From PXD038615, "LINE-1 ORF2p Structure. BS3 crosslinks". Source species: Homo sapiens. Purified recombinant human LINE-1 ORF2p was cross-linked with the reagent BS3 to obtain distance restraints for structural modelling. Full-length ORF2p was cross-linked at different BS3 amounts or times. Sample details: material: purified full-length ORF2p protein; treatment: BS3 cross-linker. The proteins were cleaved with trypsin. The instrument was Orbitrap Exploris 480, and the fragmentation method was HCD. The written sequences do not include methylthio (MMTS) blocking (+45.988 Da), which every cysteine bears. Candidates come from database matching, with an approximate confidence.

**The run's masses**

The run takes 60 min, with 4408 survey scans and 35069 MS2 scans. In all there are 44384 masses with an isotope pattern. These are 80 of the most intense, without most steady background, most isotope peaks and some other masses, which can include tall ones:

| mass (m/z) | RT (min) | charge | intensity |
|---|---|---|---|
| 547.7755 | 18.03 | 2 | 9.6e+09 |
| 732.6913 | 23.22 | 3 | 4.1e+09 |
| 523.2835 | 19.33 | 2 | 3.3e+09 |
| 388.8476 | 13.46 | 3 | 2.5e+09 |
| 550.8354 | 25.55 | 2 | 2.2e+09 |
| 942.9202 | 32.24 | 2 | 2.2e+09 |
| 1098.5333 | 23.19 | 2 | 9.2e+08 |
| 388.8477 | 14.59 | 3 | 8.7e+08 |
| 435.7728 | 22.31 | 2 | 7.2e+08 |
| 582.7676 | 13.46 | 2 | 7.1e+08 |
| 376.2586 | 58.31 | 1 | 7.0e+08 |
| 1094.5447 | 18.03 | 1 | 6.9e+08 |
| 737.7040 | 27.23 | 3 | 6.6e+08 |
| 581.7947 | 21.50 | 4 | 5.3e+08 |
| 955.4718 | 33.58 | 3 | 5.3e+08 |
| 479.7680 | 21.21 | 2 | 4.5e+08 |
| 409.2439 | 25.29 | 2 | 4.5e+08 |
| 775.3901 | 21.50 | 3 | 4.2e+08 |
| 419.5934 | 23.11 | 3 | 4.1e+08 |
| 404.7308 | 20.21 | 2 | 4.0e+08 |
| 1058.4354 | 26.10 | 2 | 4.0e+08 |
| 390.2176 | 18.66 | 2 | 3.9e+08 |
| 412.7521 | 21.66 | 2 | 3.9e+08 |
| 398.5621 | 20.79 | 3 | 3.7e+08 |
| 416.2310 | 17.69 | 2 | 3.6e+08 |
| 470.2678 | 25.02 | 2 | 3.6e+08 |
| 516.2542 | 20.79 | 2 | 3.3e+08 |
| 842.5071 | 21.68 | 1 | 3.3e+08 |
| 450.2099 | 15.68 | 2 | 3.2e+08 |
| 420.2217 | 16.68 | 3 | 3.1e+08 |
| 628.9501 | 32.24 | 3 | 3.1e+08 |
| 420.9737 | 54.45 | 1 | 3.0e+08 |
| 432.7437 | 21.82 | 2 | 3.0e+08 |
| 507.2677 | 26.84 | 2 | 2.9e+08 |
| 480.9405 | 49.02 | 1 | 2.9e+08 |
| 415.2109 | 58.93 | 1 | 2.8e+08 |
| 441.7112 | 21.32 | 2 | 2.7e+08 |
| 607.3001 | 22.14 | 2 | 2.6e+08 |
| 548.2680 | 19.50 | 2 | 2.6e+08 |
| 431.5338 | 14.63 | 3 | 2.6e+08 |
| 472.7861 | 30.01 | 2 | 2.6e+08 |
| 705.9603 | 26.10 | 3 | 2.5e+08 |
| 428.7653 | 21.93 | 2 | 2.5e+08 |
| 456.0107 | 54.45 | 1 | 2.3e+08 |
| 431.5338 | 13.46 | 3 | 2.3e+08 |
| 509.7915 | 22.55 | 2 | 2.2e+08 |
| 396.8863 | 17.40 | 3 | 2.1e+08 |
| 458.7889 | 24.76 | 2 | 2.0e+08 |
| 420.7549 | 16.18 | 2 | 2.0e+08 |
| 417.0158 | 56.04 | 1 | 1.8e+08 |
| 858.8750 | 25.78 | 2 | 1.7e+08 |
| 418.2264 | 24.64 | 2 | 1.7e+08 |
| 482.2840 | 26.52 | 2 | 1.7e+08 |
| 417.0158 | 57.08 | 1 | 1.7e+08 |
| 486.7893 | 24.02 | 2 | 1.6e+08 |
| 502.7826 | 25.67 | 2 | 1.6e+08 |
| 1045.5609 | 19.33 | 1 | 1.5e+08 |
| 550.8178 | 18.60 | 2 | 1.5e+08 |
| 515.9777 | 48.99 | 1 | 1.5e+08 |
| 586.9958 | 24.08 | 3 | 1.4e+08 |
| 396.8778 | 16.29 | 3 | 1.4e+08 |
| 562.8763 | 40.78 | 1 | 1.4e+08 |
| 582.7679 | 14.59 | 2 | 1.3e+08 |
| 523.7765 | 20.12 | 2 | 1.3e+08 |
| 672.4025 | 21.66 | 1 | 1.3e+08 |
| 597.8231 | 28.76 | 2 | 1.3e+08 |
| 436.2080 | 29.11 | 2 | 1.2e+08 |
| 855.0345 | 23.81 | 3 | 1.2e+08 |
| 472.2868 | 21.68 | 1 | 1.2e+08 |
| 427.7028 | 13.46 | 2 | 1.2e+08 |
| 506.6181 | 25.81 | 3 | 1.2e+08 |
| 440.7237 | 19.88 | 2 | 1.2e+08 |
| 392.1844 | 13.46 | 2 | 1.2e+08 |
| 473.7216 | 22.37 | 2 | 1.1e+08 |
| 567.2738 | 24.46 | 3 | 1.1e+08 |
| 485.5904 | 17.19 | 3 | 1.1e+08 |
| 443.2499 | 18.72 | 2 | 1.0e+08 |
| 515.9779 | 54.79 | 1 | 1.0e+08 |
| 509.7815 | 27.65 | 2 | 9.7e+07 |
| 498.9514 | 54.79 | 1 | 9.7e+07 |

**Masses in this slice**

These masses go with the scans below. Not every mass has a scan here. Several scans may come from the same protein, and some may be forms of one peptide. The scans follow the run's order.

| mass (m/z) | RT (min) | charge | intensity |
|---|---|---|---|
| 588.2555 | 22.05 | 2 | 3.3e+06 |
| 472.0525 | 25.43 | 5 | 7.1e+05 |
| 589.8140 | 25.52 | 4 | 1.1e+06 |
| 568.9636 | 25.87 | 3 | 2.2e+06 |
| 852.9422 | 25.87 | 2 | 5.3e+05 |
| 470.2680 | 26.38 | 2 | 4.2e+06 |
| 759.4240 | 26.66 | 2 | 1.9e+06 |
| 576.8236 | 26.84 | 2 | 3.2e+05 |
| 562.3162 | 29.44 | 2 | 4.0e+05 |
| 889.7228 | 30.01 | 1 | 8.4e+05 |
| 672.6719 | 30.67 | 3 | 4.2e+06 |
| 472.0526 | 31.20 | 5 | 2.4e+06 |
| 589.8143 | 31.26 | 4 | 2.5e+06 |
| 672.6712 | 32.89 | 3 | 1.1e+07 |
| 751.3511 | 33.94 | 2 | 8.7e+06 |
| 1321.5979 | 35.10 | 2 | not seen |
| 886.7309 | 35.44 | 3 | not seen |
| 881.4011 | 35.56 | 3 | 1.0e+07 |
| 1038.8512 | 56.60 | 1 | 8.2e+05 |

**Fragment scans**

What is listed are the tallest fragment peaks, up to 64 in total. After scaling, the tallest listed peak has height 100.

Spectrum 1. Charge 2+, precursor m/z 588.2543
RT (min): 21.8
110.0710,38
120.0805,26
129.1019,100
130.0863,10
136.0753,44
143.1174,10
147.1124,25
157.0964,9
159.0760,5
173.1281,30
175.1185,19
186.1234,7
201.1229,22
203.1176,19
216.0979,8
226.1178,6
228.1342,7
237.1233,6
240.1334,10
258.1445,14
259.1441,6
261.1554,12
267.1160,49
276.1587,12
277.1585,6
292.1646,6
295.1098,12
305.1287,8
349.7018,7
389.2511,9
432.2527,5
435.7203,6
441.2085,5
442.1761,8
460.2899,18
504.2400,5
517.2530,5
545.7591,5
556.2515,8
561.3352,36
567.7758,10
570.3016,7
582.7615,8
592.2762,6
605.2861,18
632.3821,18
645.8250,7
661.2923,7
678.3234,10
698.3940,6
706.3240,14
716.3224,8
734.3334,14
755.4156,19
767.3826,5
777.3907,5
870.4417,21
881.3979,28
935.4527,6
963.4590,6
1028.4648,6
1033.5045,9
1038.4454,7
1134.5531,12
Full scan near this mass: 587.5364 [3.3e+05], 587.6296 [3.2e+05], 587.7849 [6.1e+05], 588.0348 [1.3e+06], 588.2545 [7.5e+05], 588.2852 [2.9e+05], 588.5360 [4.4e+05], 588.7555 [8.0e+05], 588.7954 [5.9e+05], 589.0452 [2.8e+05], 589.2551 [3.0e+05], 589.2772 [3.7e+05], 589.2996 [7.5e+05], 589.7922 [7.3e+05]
First choice: M[Oxidation]FFETNENK
Conf.: secure, 99%
Labelled peaks:
120.0805	imm(F)
129.1019	y1-H2O
130.0863	y1-NH3
147.1124	y1
261.1554	y2
267.1160	a2
295.1098	b2
442.1761	b3
504.2400	y4
556.2515	prec-CH4SO++
605.2861	y5
716.3224	y6-H2O
734.3334	y6
881.3979	y7
1028.4648	y8

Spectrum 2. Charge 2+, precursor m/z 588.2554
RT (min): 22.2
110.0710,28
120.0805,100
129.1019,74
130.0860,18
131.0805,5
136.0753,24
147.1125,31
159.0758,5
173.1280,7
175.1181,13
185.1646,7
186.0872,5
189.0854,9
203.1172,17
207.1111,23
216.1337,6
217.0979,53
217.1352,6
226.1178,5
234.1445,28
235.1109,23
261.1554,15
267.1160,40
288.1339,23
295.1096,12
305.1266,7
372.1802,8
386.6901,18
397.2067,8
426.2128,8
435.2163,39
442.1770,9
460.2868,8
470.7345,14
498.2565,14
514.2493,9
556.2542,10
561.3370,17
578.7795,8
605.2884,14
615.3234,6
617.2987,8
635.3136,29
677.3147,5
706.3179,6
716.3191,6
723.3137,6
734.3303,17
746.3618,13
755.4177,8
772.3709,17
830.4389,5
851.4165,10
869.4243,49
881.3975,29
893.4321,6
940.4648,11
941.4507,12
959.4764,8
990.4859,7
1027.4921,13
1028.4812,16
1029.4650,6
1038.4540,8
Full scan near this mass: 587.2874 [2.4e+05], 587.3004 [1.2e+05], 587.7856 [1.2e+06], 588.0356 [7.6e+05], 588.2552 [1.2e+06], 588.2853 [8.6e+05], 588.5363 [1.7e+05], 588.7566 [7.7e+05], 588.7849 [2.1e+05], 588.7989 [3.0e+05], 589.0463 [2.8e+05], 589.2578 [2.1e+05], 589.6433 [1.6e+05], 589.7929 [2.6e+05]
The same precursor as scan 1 and at about the same time. Recurring here: scan 1's b2, b3, y1, y2, y5, y6 and y7.
First choice: M[Oxidation]FFETNENK
Conf.: secure, 99%
Labelled peaks:
120.0805	imm(F)
129.1019	y1-H2O
130.0860	y1-NH3
147.1125	y1
261.1554	y2
267.1160	a2
295.1096	b2
442.1770	b3
556.2542	prec-CH4SO++
605.2884	y5
716.3191	y6-H2O
734.3303	y6
881.3975	y7

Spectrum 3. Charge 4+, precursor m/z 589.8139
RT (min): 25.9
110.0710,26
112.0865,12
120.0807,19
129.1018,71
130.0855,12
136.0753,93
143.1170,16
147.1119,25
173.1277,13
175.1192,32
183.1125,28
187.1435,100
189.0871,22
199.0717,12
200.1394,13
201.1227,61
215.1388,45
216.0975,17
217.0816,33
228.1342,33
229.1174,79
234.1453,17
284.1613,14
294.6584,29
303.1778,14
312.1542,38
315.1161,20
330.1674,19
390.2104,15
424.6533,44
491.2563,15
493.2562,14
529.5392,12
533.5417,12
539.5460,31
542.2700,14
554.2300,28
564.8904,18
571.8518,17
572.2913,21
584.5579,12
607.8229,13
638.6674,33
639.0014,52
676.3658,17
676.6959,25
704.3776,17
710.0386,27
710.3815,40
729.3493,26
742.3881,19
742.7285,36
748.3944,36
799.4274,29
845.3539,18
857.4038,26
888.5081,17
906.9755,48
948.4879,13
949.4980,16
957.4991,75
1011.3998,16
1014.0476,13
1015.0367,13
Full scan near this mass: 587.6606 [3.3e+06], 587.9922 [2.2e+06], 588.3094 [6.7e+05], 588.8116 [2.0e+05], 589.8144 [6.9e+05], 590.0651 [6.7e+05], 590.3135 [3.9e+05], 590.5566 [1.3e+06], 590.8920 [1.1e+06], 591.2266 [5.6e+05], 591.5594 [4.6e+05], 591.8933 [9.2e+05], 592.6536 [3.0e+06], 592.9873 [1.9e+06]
First choice: IDTLTSQLKELEKQEQTHSK
Conf.: secure, 99%
Labelled peaks:
110.0710	imm(H)
129.1018	y1-H2O
130.0855	y1-NH3
147.1119	y1
201.1227	a2
229.1174	b2
234.1453	y2
312.1542	b3-H2O
330.1674	b3
493.2562	y8++
638.6674	y16+++
639.0014	y16+++ iso1
676.3658	y17+++
676.6959	y17+++ iso1
710.0386	y18+++
729.3493	y6
748.3944	y19+++
799.4274	y13++
857.4038	y7
906.9755	y15++
948.4879	y16-H2O++
957.4991	y16++
1014.0476	y17++

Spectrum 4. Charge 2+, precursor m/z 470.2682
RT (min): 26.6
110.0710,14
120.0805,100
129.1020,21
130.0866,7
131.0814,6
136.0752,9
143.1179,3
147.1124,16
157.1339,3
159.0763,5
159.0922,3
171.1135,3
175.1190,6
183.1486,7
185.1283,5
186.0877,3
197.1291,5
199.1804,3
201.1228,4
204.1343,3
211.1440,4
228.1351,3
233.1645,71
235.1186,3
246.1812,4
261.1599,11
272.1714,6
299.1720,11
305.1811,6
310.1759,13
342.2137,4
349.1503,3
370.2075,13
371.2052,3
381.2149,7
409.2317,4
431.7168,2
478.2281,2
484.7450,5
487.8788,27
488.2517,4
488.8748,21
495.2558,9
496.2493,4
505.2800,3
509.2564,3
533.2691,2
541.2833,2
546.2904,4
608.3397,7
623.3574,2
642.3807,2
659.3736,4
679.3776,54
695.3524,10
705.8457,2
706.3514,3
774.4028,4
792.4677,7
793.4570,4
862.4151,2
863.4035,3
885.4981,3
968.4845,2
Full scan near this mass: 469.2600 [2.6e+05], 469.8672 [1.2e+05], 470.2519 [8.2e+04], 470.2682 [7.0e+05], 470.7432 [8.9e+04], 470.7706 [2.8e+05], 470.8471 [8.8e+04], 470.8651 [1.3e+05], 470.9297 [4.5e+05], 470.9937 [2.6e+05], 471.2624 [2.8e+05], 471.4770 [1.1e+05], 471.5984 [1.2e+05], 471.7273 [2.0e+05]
First choice: FIALNAYK
Conf.: secure, 99%
Labelled peaks:
120.0805	imm(F)
129.1020	y1-H2O
130.0866	y1-NH3
136.0752	imm(Y)
147.1124	y1
157.1339	internal-IA-CO
185.1283	internal-IA
186.0877	internal-NA
228.1351	internal-LN
233.1645	a2
261.1599	b2
299.1720	internal-ALN
310.1759	y2
349.1503	internal-NAY
370.2075	internal-ALNA
381.2149	y3
478.2281	y4-NH3
495.2558	y4
608.3397	y5
679.3776	y6
792.4677	y7

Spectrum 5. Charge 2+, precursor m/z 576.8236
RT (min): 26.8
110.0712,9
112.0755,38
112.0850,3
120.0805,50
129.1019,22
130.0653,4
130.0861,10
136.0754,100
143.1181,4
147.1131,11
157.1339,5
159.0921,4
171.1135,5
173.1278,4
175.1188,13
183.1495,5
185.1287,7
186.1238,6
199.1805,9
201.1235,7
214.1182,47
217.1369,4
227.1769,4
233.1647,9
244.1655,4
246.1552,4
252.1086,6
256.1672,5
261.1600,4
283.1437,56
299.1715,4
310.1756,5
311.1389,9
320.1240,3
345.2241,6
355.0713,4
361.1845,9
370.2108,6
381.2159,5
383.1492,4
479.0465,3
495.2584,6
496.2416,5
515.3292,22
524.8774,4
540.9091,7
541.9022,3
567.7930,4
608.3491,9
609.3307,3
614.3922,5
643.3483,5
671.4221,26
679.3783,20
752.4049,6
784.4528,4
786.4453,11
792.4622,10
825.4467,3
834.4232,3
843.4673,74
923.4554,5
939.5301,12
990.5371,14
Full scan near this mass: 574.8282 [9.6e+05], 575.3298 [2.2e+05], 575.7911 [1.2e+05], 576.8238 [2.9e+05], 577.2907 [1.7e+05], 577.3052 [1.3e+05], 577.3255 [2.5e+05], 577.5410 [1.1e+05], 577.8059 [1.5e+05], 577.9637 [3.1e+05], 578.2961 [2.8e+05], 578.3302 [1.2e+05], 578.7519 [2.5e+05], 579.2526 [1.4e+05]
Relative to scan 4, the neutral mass is about 213.11 Da heavier. The peaks in common include scan 4's y1, y2, y3, y4, y5, y6 and y7.
First choice: [Formyl]-GKFIALNAYK
Conf.: favoured, 80%
Labelled peaks:
120.0805	imm(F)
129.1019	y1-H2O
130.0861	y1-NH3
136.0754	imm(Y)
147.1131	y1
157.1339	internal-IA-CO
185.1287	internal-IA
186.1238	a2
214.1182	b2
233.1647	internal-FI-CO
261.1600	internal-FI
299.1715	internal-ALN
310.1756	y2
361.1845	b3
370.2108	internal-ALNA
381.2159	y3
495.2584	y4
608.3491	y5
679.3783	y6
792.4622	y7
843.4673	b8
939.5301	y8

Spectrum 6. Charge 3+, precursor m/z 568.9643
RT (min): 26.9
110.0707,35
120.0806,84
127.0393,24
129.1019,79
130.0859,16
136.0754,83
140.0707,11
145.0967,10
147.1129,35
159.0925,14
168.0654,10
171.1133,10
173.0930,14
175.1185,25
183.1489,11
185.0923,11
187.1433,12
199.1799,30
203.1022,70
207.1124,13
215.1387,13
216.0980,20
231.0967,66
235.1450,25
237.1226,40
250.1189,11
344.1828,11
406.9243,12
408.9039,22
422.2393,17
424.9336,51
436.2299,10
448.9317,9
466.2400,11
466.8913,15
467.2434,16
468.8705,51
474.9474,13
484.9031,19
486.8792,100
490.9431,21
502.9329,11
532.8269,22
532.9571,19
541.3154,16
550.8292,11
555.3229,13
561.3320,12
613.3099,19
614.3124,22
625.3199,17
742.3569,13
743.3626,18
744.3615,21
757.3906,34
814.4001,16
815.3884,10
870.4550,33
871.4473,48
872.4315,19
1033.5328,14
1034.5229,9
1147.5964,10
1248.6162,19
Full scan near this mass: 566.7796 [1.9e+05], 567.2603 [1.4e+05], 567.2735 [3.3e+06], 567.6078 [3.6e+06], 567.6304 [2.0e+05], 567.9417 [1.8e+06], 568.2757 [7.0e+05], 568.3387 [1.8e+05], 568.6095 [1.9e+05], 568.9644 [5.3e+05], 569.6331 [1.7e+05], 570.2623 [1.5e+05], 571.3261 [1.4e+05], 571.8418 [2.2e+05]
First choice: TEIITNYLSDHSAIK
Conf.: secure, 99%
Labelled peaks:
110.0707	imm(H)
129.1019	y1-H2O
130.0859	y1-NH3
136.0754	imm(Y)
147.1129	y1
203.1022	a2
231.0967	b2
344.1828	b3
555.3229	y5
757.3906	y7
870.4550	y8
1033.5328	y9
1147.5964	y10
1248.6162	y11

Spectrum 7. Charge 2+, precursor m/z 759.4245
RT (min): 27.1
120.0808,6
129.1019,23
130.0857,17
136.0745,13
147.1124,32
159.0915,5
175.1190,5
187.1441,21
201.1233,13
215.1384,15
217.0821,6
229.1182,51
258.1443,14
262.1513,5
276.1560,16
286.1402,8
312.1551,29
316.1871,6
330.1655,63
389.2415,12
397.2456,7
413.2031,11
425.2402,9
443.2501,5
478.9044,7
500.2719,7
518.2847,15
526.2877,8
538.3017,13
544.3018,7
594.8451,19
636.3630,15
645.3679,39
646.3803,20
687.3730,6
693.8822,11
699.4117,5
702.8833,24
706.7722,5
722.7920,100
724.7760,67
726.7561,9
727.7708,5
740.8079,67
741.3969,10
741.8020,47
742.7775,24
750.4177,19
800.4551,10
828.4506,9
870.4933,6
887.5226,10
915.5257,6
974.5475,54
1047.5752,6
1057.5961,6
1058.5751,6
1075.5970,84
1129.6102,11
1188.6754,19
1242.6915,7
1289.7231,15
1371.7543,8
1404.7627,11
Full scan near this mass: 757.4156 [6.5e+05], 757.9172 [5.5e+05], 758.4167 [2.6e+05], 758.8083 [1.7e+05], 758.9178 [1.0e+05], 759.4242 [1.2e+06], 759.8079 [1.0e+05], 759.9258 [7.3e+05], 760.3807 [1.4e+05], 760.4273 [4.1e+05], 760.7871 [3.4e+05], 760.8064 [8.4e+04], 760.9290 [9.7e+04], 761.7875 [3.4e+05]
Relative to scan 3, the neutral mass is about 838.39 Da lighter. The peaks in common include scan 3's b2, b3 and y1. Moved by the same mass, divided by the ion's charge: scan 3's y16++ to 538.3017 (y9++ here), y17++ to 594.8451 (y10++ here).
First choice: IDTLTSQLKELEK
Conf.: secure, 99%
Labelled peaks:
129.1019	y1-H2O
130.0857	y1-NH3
147.1124	y1
187.1441	internal-TL-CO
201.1233	a2
215.1384	internal-TL
217.0821	internal-DT
229.1182	b2
258.1443	y2-H2O
276.1560	y2
312.1551	b3-H2O
316.1871	internal-TLT
330.1655	b3
389.2415	y3
425.2402	b4-H2O
443.2501	b4
500.2719	y4-H2O
518.2847	y4
526.2877	b5-H2O
538.3017	y9++
544.3018	b5
594.8451	y10++
636.3630	y11-H2O++
645.3679	y11++
646.3803	y5
693.8822	y12-H2O++
702.8833	y12++
750.4177	prec-H2O++
870.4933	y7-NH3
887.5226	y7
974.5475	y8
1057.5961	y9-H2O
1058.5751	y9-NH3
1075.5970	y9
1129.6102	b10
1188.6754	y10
1242.6915	b11
1289.7231	y11
1371.7543	b12
1404.7627	y12

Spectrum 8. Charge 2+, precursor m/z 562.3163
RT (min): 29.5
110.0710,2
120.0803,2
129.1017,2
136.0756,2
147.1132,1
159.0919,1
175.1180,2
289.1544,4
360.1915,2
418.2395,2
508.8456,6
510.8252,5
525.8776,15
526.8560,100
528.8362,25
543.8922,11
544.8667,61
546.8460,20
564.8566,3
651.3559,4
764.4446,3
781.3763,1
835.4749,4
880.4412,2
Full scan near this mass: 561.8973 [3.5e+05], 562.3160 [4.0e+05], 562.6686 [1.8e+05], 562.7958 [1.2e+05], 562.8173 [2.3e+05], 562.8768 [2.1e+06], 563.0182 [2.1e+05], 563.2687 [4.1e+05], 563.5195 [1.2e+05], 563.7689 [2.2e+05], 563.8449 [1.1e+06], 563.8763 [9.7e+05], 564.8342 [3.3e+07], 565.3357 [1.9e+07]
First choice: [Formyl]-FIALNAYKR
Conf.: uncertain, 40%
Labelled peaks:
120.0803	imm(F)
136.0756	imm(Y)
175.1180	y1
289.1544	b2
360.1915	b3
418.2395	y7++
651.3559	y5
764.4446	y6
835.4749	y7

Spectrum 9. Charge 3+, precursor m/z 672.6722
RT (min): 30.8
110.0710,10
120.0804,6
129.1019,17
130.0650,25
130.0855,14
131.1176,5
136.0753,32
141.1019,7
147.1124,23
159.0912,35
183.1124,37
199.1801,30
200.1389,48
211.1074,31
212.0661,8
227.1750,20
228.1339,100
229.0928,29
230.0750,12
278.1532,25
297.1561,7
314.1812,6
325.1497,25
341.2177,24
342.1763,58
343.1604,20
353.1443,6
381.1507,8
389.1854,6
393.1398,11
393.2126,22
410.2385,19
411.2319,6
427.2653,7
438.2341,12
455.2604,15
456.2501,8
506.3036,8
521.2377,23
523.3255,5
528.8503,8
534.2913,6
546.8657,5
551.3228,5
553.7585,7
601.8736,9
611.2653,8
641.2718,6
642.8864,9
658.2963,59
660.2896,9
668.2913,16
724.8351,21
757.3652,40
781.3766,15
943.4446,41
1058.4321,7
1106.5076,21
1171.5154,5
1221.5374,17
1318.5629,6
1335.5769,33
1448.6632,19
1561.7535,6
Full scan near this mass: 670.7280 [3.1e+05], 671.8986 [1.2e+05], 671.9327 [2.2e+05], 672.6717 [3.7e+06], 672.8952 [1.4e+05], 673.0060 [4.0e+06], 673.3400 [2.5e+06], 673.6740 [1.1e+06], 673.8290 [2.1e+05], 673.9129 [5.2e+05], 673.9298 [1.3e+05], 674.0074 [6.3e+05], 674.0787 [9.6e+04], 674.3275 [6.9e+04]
First choice: LNNLLLNDYWVHNEMK
Conf.: secure, 99%
Labelled peaks:
110.0710	imm(H)
129.1019	y1-H2O
130.0855	y1-NH3
136.0753	imm(Y)
147.1124	y1
159.0912	imm(W)
199.1801	internal-LL-CO
200.1389	a2
211.1074	b2-NH3
227.1750	internal-LL
228.1339	b2
229.0928	internal-NN
230.0750	internal-ND
278.1532	y2
314.1812	a3
325.1497	b3-NH3
341.2177	internal-NLL
342.1763	b3
343.1604	internal-LND
381.1507	internal-HNE
389.1854	y3-H2O
393.1398	internal-NDY
427.2653	a4
438.2341	b4-NH3
455.2604	b4
521.2377	y4
551.3228	b5-NH3
553.7585	y8++
611.2653	y9++
641.2718	y5-NH3
658.2963	y5
668.2913	y10++
724.8351	y11++
757.3652	y6
781.3766	y12++
943.4446	y7
1106.5076	y8
1221.5374	y9
1335.5769	y10
1448.6632	y11
1561.7535	y12

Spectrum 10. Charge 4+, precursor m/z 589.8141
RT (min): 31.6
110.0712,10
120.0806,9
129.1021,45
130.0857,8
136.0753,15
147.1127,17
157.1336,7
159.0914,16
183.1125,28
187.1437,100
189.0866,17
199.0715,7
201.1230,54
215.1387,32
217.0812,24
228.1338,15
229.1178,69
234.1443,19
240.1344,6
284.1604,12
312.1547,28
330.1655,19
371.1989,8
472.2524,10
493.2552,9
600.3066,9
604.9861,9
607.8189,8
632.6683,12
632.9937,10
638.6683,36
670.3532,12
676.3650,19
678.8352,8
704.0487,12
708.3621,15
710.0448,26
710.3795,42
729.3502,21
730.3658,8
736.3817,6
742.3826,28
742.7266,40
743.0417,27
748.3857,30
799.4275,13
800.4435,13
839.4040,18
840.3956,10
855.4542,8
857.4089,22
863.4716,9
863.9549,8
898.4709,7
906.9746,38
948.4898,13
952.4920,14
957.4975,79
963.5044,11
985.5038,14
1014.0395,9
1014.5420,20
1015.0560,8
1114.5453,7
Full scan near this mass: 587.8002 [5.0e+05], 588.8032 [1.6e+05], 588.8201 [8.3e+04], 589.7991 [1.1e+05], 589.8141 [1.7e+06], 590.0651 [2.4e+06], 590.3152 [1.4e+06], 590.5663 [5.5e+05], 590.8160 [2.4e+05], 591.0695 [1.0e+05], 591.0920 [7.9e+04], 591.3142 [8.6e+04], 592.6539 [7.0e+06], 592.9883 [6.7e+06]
The same precursor as scan 3, but 6 min later. The peaks in common include scan 3's y13++, y15++, y16++, y16+++, y17++, y17+++, y18+++ and y19+++.
First choice: IDTLTSQLKELEKQEQTHSK
Conf.: secure, 99%
Labelled peaks:
110.0712	imm(H)
129.1021	y1-H2O
130.0857	y1-NH3
147.1127	y1
187.1437	internal-TL-CO
189.0866	internal-TS
199.0715	internal-DT-H2O
201.1230	a2
215.1387	internal-TL
217.0812	internal-DT
229.1178	b2
234.1443	y2
312.1547	b3-H2O
330.1655	b3
371.1989	y3
472.2524	y4
493.2552	y8++
600.3066	y5
604.9861	y15+++
638.6683	y16+++
676.3650	y17+++
678.8352	y11++
708.3621	b18+++
710.0448	y18+++
710.3795	y18+++ iso1
729.3502	y6
748.3857	y19+++
799.4275	y13++
839.4040	y7-H2O
857.4089	y7
906.9746	y15++
948.4898	y16-H2O++
957.4975	y16++
985.5038	y8
1014.0395	y17++
1014.5420	y17++ iso1
1114.5453	y9

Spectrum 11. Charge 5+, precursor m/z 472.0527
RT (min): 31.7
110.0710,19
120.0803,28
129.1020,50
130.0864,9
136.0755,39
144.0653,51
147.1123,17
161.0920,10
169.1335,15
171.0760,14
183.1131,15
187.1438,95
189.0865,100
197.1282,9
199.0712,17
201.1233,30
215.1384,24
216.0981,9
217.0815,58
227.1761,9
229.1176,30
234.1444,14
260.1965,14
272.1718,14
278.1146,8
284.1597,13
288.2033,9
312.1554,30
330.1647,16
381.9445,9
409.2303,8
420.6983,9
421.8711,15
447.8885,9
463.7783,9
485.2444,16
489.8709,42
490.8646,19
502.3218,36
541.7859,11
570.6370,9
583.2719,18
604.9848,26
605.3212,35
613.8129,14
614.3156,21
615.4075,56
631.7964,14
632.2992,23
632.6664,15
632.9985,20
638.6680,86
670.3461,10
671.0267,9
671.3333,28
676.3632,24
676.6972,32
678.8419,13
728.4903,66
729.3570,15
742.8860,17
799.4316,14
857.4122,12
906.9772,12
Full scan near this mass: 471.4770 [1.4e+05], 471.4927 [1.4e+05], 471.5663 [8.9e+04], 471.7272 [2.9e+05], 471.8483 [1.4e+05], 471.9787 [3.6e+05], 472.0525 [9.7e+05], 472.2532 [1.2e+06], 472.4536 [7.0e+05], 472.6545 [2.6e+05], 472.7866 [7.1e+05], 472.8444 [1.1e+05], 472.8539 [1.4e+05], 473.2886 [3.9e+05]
The same neutral mass as scan 10, in a different charge state and at about the same time. Shared peaks include scan 10's y6, y7, y11++, y13++, y15++, y15+++, y16+++ and y17+++.
First choice: IDTLTSQLKELEKQEQTHSK
Conf.: secure, 99%
Labelled peaks:
110.0710	imm(H)
129.1020	y1-H2O
130.0864	y1-NH3
147.1123	y1
201.1233	a2
229.1176	b2
234.1444	y2
312.1554	b3-H2O
330.1647	b3
420.6983	y7-NH3++
604.9848	y15+++
605.3212	y10-H2O++
614.3156	y10++
638.6680	y16+++
676.3632	y17+++
676.6972	y17+++ iso1
678.8419	y11++
729.3570	y6
742.8860	y12++
799.4316	y13++
857.4122	y7
906.9772	y15++

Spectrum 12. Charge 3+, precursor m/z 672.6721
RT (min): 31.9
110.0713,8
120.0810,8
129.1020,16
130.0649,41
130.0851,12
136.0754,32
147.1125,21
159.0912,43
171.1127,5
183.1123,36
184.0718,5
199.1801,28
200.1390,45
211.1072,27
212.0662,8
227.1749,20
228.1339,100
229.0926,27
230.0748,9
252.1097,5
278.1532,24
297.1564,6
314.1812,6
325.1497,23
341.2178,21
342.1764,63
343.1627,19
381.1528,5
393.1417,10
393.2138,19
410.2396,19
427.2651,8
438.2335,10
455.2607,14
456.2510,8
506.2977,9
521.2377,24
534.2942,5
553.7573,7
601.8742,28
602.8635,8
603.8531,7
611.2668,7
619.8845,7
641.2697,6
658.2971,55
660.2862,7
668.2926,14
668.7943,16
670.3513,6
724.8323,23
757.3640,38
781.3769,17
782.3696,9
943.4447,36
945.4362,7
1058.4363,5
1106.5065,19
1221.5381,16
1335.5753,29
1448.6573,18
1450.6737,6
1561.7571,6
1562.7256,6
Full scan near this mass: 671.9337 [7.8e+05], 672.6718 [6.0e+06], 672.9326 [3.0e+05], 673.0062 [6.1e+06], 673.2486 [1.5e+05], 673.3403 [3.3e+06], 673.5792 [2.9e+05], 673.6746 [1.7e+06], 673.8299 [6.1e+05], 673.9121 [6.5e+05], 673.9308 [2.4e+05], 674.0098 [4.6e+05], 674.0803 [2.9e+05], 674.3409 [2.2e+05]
The same precursor as scan 9. The peaks in common include that scan's y9, y9++, y10, y10++, y11, y11++, y12 and y12++.
First choice: LNNLLLNDYWVHNEMK
Conf.: secure, 99%
Labelled peaks:
110.0713	imm(H)
129.1020	y1-H2O
130.0851	y1-NH3
136.0754	imm(Y)
147.1125	y1
159.0912	imm(W)
199.1801	internal-LL-CO
200.1390	a2
211.1072	b2-NH3
227.1749	internal-LL
228.1339	b2
229.0926	internal-NN
230.0748	internal-ND
252.1097	internal-HN
278.1532	y2
314.1812	a3
325.1497	b3-NH3
341.2178	internal-NLL
342.1764	b3
343.1627	internal-LND
381.1528	internal-HNE
393.1417	internal-NDY
427.2651	a4
438.2335	b4-NH3
455.2607	b4
521.2377	y4
553.7573	y8++
611.2668	y9++
641.2697	y5-NH3
658.2971	y5
668.2926	y10++
668.7943	y10++ iso1
724.8323	y11++
757.3640	y6
781.3769	y12++
943.4447	y7
1106.5065	y8
1221.5381	y9
1335.5753	y10
1448.6573	y11
1561.7571	y12

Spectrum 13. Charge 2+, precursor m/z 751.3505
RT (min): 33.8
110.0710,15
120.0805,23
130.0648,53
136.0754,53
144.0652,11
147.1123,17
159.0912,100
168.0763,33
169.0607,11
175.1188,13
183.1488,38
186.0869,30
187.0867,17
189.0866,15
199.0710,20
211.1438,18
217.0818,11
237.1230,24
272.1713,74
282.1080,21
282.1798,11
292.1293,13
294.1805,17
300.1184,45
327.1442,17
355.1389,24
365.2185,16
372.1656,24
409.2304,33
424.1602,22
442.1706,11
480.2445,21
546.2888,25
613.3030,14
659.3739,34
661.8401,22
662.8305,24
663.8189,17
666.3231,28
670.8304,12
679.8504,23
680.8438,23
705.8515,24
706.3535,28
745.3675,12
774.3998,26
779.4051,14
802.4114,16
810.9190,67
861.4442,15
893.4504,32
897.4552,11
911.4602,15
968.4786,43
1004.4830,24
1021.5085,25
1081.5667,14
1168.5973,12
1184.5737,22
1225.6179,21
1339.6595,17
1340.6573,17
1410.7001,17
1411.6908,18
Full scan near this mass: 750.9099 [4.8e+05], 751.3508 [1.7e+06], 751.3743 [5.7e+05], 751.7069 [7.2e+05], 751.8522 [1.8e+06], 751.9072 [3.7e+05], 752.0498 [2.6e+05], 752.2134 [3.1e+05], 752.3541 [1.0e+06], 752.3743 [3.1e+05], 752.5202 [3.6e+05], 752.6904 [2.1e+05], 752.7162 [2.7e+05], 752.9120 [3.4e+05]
First choice: DTTYQNLWDAFK
Conf.: secure, 99%
Labelled peaks:
120.0805	imm(F)
136.0754	imm(Y)
147.1123	y1
159.0912	imm(W)
189.0866	a2
199.0710	b2-H2O
217.0818	b2
294.1805	y2
300.1184	b3-H2O
365.2185	y3
480.2445	y4
666.3231	y5
779.4051	y6
893.4504	y7
1004.4830	y8-NH3
1021.5085	y8
1184.5737	y9

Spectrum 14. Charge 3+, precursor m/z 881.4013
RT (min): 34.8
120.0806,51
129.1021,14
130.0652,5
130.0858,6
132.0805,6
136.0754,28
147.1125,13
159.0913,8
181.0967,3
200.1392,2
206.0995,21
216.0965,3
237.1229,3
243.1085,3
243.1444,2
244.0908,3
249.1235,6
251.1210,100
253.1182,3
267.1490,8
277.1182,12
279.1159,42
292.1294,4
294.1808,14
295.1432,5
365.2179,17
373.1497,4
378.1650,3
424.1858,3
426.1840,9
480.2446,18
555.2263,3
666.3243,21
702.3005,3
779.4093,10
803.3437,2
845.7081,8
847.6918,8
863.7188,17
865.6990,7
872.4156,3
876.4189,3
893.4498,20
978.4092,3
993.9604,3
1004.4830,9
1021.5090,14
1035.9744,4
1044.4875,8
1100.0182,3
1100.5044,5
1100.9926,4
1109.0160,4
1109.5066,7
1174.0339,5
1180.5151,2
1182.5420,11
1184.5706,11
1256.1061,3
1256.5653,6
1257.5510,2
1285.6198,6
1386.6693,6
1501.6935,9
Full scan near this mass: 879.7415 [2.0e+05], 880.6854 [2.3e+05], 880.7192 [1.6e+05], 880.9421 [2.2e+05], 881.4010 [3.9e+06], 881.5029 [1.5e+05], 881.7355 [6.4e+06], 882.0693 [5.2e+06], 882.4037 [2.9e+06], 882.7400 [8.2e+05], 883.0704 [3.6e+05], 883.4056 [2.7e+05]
Relative to scan 13, this peptide measures about 1140.50 Da heavier. Shared peaks include scan 13's y2, y3, y4, y5, y6, y7, y8 and y9.
First choice: MFFETNENKDTTYQNLWDAFK
Conf.: secure, 99%
Labelled peaks:
120.0806	imm(F)
129.1021	y1-H2O
130.0858	y1-NH3
136.0754	imm(Y)
147.1125	y1
159.0913	imm(W)
216.0965	internal-TN
243.1085	internal-QN
243.1444	internal-NK
244.0908	internal-NE
249.1235	internal-FE-CO
251.1210	a2
267.1490	internal-FF-CO
277.1182	internal-FE
279.1159	b2
292.1294	internal-YQ
294.1808	y2
295.1432	internal-FF
365.2179	y3
373.1497	internal-WDA
378.1650	internal-FET
424.1858	internal-FFE
426.1840	b3
480.2446	y4
555.2263	b4
666.3243	y5
779.4093	y6
872.4156	y14++
876.4189	y7-NH3
893.4498	y7
993.9604	y16++
1004.4830	y8-NH3
1021.5090	y8
1035.9744	y17-NH3++
1044.4875	y17++
1109.0160	y18++
1174.0339	y19-NH3++
1182.5420	y19++
1184.5706	y9
1285.6198	y10
1386.6693	y11
1501.6935	y12

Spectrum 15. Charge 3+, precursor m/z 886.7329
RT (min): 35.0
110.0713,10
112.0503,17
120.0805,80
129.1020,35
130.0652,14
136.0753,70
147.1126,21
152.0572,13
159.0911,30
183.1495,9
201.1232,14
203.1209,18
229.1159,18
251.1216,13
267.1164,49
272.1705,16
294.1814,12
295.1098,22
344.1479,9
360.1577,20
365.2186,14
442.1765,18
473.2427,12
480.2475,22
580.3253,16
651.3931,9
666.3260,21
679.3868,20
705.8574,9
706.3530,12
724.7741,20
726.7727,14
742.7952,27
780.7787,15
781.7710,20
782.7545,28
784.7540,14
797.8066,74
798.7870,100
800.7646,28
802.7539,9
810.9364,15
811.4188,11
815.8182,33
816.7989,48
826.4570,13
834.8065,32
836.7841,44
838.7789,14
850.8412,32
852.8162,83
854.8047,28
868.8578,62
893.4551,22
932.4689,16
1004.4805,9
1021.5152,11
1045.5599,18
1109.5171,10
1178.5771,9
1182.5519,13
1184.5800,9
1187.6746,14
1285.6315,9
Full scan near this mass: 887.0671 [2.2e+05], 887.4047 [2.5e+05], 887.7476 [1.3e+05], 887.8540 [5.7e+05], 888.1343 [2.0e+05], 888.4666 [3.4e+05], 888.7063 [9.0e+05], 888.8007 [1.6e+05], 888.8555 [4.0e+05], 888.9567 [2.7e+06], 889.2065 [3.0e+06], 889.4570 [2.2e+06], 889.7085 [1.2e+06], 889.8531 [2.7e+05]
Compared with scan 14, the neutral mass is about 15.99 Da heavier. Shared peaks include that scan's y3, y4, y5, y7, y8, y9, y10 and y19++. Shifted by that mass: that scan's b2 to 295.1098, b3 to 442.1765.
First choice: M[Oxidation]FFETNENKDTTYQNLWDAFK
Conf.: secure, 99%
Labelled peaks:
120.0805	imm(F)
129.1020	y1-H2O
136.0753	imm(Y)
147.1126	y1
159.0911	imm(W)
267.1164	a2
294.1814	y2
295.1098	b2
365.2186	y3
442.1765	b3
480.2475	y4
666.3260	y5
893.4551	y7
1004.4805	y8-NH3
1021.5152	y8
1182.5519	y19++
1184.5800	y9
1285.6315	y10

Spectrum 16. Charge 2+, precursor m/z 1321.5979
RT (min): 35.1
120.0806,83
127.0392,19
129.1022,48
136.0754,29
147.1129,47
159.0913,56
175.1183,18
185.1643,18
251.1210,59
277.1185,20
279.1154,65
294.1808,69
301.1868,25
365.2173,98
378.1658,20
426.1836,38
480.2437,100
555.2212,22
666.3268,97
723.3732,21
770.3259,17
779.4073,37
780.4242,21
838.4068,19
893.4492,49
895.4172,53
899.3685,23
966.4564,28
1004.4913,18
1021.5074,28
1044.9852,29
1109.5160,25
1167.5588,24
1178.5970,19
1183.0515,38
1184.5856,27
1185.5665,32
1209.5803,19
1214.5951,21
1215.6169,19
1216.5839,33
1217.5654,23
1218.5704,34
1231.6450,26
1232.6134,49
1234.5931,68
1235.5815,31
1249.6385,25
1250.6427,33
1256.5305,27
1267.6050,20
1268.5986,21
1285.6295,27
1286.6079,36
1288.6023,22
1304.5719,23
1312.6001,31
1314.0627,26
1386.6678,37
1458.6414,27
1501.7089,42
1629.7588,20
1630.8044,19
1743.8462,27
Same neutral mass as scan 14, in a different charge state and at about the same time. Shared peaks include that scan's y5, y6, y7, y8, y9, y10, y11 and y12.
First choice: MFFETNENKDTTYQNLWDAFK
Conf.: secure, 99%
Labelled peaks:
120.0806	imm(F)
129.1022	y1-H2O
136.0754	imm(Y)
147.1129	y1
159.0913	imm(W)
251.1210	a2
277.1185	internal-FE
279.1154	b2
294.1808	y2
365.2173	y3
378.1658	internal-FET
426.1836	b3
480.2437	y4
555.2212	b4
666.3268	y5
770.3259	b6
779.4073	y6
893.4492	y7
899.3685	b7
1004.4913	y8-NH3
1021.5074	y8
1167.5588	y9-NH3
1184.5856	y9
1256.5305	b10
1267.6050	y10-H2O
1268.5986	y10-NH3
1285.6295	y10
1312.6001	prec-H2O++
1386.6678	y11
1458.6414	b12
1501.7089	y12
1629.7588	y13
1743.8462	y14

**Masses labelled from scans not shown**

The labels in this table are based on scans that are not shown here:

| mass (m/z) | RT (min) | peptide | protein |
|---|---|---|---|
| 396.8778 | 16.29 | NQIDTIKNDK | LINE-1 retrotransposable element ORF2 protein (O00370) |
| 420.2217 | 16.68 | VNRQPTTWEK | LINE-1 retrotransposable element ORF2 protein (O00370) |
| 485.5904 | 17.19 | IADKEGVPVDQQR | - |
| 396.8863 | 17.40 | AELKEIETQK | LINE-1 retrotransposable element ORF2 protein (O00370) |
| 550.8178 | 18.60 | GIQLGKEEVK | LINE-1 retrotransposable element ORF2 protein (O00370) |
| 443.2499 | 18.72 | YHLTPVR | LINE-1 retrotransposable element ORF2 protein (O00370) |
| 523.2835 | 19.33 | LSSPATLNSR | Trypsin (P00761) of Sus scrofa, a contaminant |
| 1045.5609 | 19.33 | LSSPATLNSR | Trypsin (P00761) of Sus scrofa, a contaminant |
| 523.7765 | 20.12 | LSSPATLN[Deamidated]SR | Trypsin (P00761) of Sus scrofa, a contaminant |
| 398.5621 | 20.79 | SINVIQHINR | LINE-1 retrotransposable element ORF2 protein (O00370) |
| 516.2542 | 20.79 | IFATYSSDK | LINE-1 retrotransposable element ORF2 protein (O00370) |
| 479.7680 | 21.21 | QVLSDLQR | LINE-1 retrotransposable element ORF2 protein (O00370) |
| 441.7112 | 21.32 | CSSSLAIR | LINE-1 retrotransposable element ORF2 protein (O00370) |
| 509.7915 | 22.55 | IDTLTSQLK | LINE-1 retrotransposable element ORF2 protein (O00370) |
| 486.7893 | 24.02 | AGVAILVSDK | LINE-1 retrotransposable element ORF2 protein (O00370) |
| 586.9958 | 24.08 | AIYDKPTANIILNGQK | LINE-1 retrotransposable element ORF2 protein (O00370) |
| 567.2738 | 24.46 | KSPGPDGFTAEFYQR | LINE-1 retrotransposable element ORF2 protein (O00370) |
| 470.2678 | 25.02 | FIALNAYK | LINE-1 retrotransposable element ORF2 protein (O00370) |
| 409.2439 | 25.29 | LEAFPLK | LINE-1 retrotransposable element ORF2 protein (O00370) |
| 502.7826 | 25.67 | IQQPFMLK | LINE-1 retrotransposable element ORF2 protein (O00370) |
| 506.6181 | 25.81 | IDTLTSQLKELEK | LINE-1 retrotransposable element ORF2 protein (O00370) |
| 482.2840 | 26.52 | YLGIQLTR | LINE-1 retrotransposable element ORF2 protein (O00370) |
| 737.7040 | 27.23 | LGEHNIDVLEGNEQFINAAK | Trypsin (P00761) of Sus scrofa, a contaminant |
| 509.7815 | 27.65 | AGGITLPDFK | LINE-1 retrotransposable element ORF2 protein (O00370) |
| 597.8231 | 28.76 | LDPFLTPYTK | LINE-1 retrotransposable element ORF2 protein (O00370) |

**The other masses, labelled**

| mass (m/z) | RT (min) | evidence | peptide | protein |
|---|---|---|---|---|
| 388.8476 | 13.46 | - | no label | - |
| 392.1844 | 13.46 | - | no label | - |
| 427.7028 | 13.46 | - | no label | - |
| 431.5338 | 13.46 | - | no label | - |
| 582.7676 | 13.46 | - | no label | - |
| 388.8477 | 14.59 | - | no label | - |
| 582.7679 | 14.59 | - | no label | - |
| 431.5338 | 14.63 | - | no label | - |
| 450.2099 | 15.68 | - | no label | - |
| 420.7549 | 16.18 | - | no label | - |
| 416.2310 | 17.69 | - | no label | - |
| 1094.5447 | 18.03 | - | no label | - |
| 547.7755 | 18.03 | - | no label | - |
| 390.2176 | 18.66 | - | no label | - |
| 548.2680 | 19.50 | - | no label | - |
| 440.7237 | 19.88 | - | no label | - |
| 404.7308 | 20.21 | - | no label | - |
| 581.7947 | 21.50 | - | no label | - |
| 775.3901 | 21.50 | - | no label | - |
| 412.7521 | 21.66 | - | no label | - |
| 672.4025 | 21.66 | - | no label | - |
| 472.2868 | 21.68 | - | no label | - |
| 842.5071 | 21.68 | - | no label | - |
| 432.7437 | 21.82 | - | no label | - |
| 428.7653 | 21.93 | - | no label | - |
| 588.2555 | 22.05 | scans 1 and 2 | M[Oxidation]FFETNENK | LINE-1 retrotransposable element ORF2 protein (O00370) |
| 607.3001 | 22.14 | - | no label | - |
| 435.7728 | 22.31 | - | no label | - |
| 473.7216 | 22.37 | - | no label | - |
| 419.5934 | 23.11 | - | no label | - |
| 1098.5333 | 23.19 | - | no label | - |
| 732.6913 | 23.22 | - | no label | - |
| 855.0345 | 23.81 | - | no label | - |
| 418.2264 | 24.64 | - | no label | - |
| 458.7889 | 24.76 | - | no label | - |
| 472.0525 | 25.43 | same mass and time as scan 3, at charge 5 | IDTLTSQLKELEKQEQTHSK | LINE-1 retrotransposable element ORF2 protein (O00370) |
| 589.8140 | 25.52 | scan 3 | IDTLTSQLKELEKQEQTHSK | LINE-1 retrotransposable element ORF2 protein (O00370) |
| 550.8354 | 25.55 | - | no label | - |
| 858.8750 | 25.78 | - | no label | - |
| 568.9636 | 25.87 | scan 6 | TEIITNYLSDHSAIK | LINE-1 retrotransposable element ORF2 protein (O00370) |
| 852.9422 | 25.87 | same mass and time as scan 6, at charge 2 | TEIITNYLSDHSAIK | LINE-1 retrotransposable element ORF2 protein (O00370) |
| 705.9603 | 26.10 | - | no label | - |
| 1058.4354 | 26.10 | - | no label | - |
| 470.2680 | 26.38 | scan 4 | FIALNAYK | LINE-1 retrotransposable element ORF2 protein (O00370) |
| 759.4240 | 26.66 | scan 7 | IDTLTSQLKELEK | LINE-1 retrotransposable element ORF2 protein (O00370) |
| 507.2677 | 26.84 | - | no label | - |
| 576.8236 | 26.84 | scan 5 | [Formyl]-GKFIALNAYK (uncertain) | LINE-1 retrotransposable element ORF2 protein (O00370), if the peptide is right |
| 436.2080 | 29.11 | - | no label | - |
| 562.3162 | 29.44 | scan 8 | [Formyl]-FIALNAYKR (only a guess) | LINE-1 retrotransposable element ORF2 protein (O00370), if the peptide is right |
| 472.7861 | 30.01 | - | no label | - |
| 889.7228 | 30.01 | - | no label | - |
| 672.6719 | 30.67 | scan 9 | LNNLLLNDYWVHNEMK | LINE-1 retrotransposable element ORF2 protein (O00370) |
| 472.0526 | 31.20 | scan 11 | IDTLTSQLKELEKQEQTHSK | LINE-1 retrotransposable element ORF2 protein (O00370) |
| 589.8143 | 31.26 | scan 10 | IDTLTSQLKELEKQEQTHSK | LINE-1 retrotransposable element ORF2 protein (O00370) |
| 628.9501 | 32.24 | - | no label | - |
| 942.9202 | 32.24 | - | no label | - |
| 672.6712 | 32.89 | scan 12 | LNNLLLNDYWVHNEMK | LINE-1 retrotransposable element ORF2 protein (O00370) |
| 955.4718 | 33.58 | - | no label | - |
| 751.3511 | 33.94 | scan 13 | DTTYQNLWDAFK | LINE-1 retrotransposable element ORF2 protein (O00370) |
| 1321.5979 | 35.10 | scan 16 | MFFETNENKDTTYQNLWDAFK | LINE-1 retrotransposable element ORF2 protein (O00370) |
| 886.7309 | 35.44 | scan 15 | M[Oxidation]FFETNENKDTTYQNLWDAFK | LINE-1 retrotransposable element ORF2 protein (O00370) |
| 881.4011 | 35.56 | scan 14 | MFFETNENKDTTYQNLWDAFK | LINE-1 retrotransposable element ORF2 protein (O00370) |
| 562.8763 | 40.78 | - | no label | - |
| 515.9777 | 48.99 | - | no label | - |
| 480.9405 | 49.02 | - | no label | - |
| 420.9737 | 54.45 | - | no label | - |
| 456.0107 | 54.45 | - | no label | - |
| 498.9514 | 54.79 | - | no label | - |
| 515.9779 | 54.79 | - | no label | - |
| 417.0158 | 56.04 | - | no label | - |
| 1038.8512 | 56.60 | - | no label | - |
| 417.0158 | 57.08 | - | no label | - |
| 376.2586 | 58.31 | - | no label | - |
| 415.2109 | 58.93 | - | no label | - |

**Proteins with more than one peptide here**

- Scans 1, 2, 3, 4, 6, 7, 9, 10, 11, 12, 13, 14, 15 and 16: 8 peptides of LINE-1 retrotransposable element ORF2 protein (O00370). These scans cover residues 220-234, 252-267, 272-292, 299-306 and 314-333 of its 1275 residues. Scans 5 and 8 may belong here too.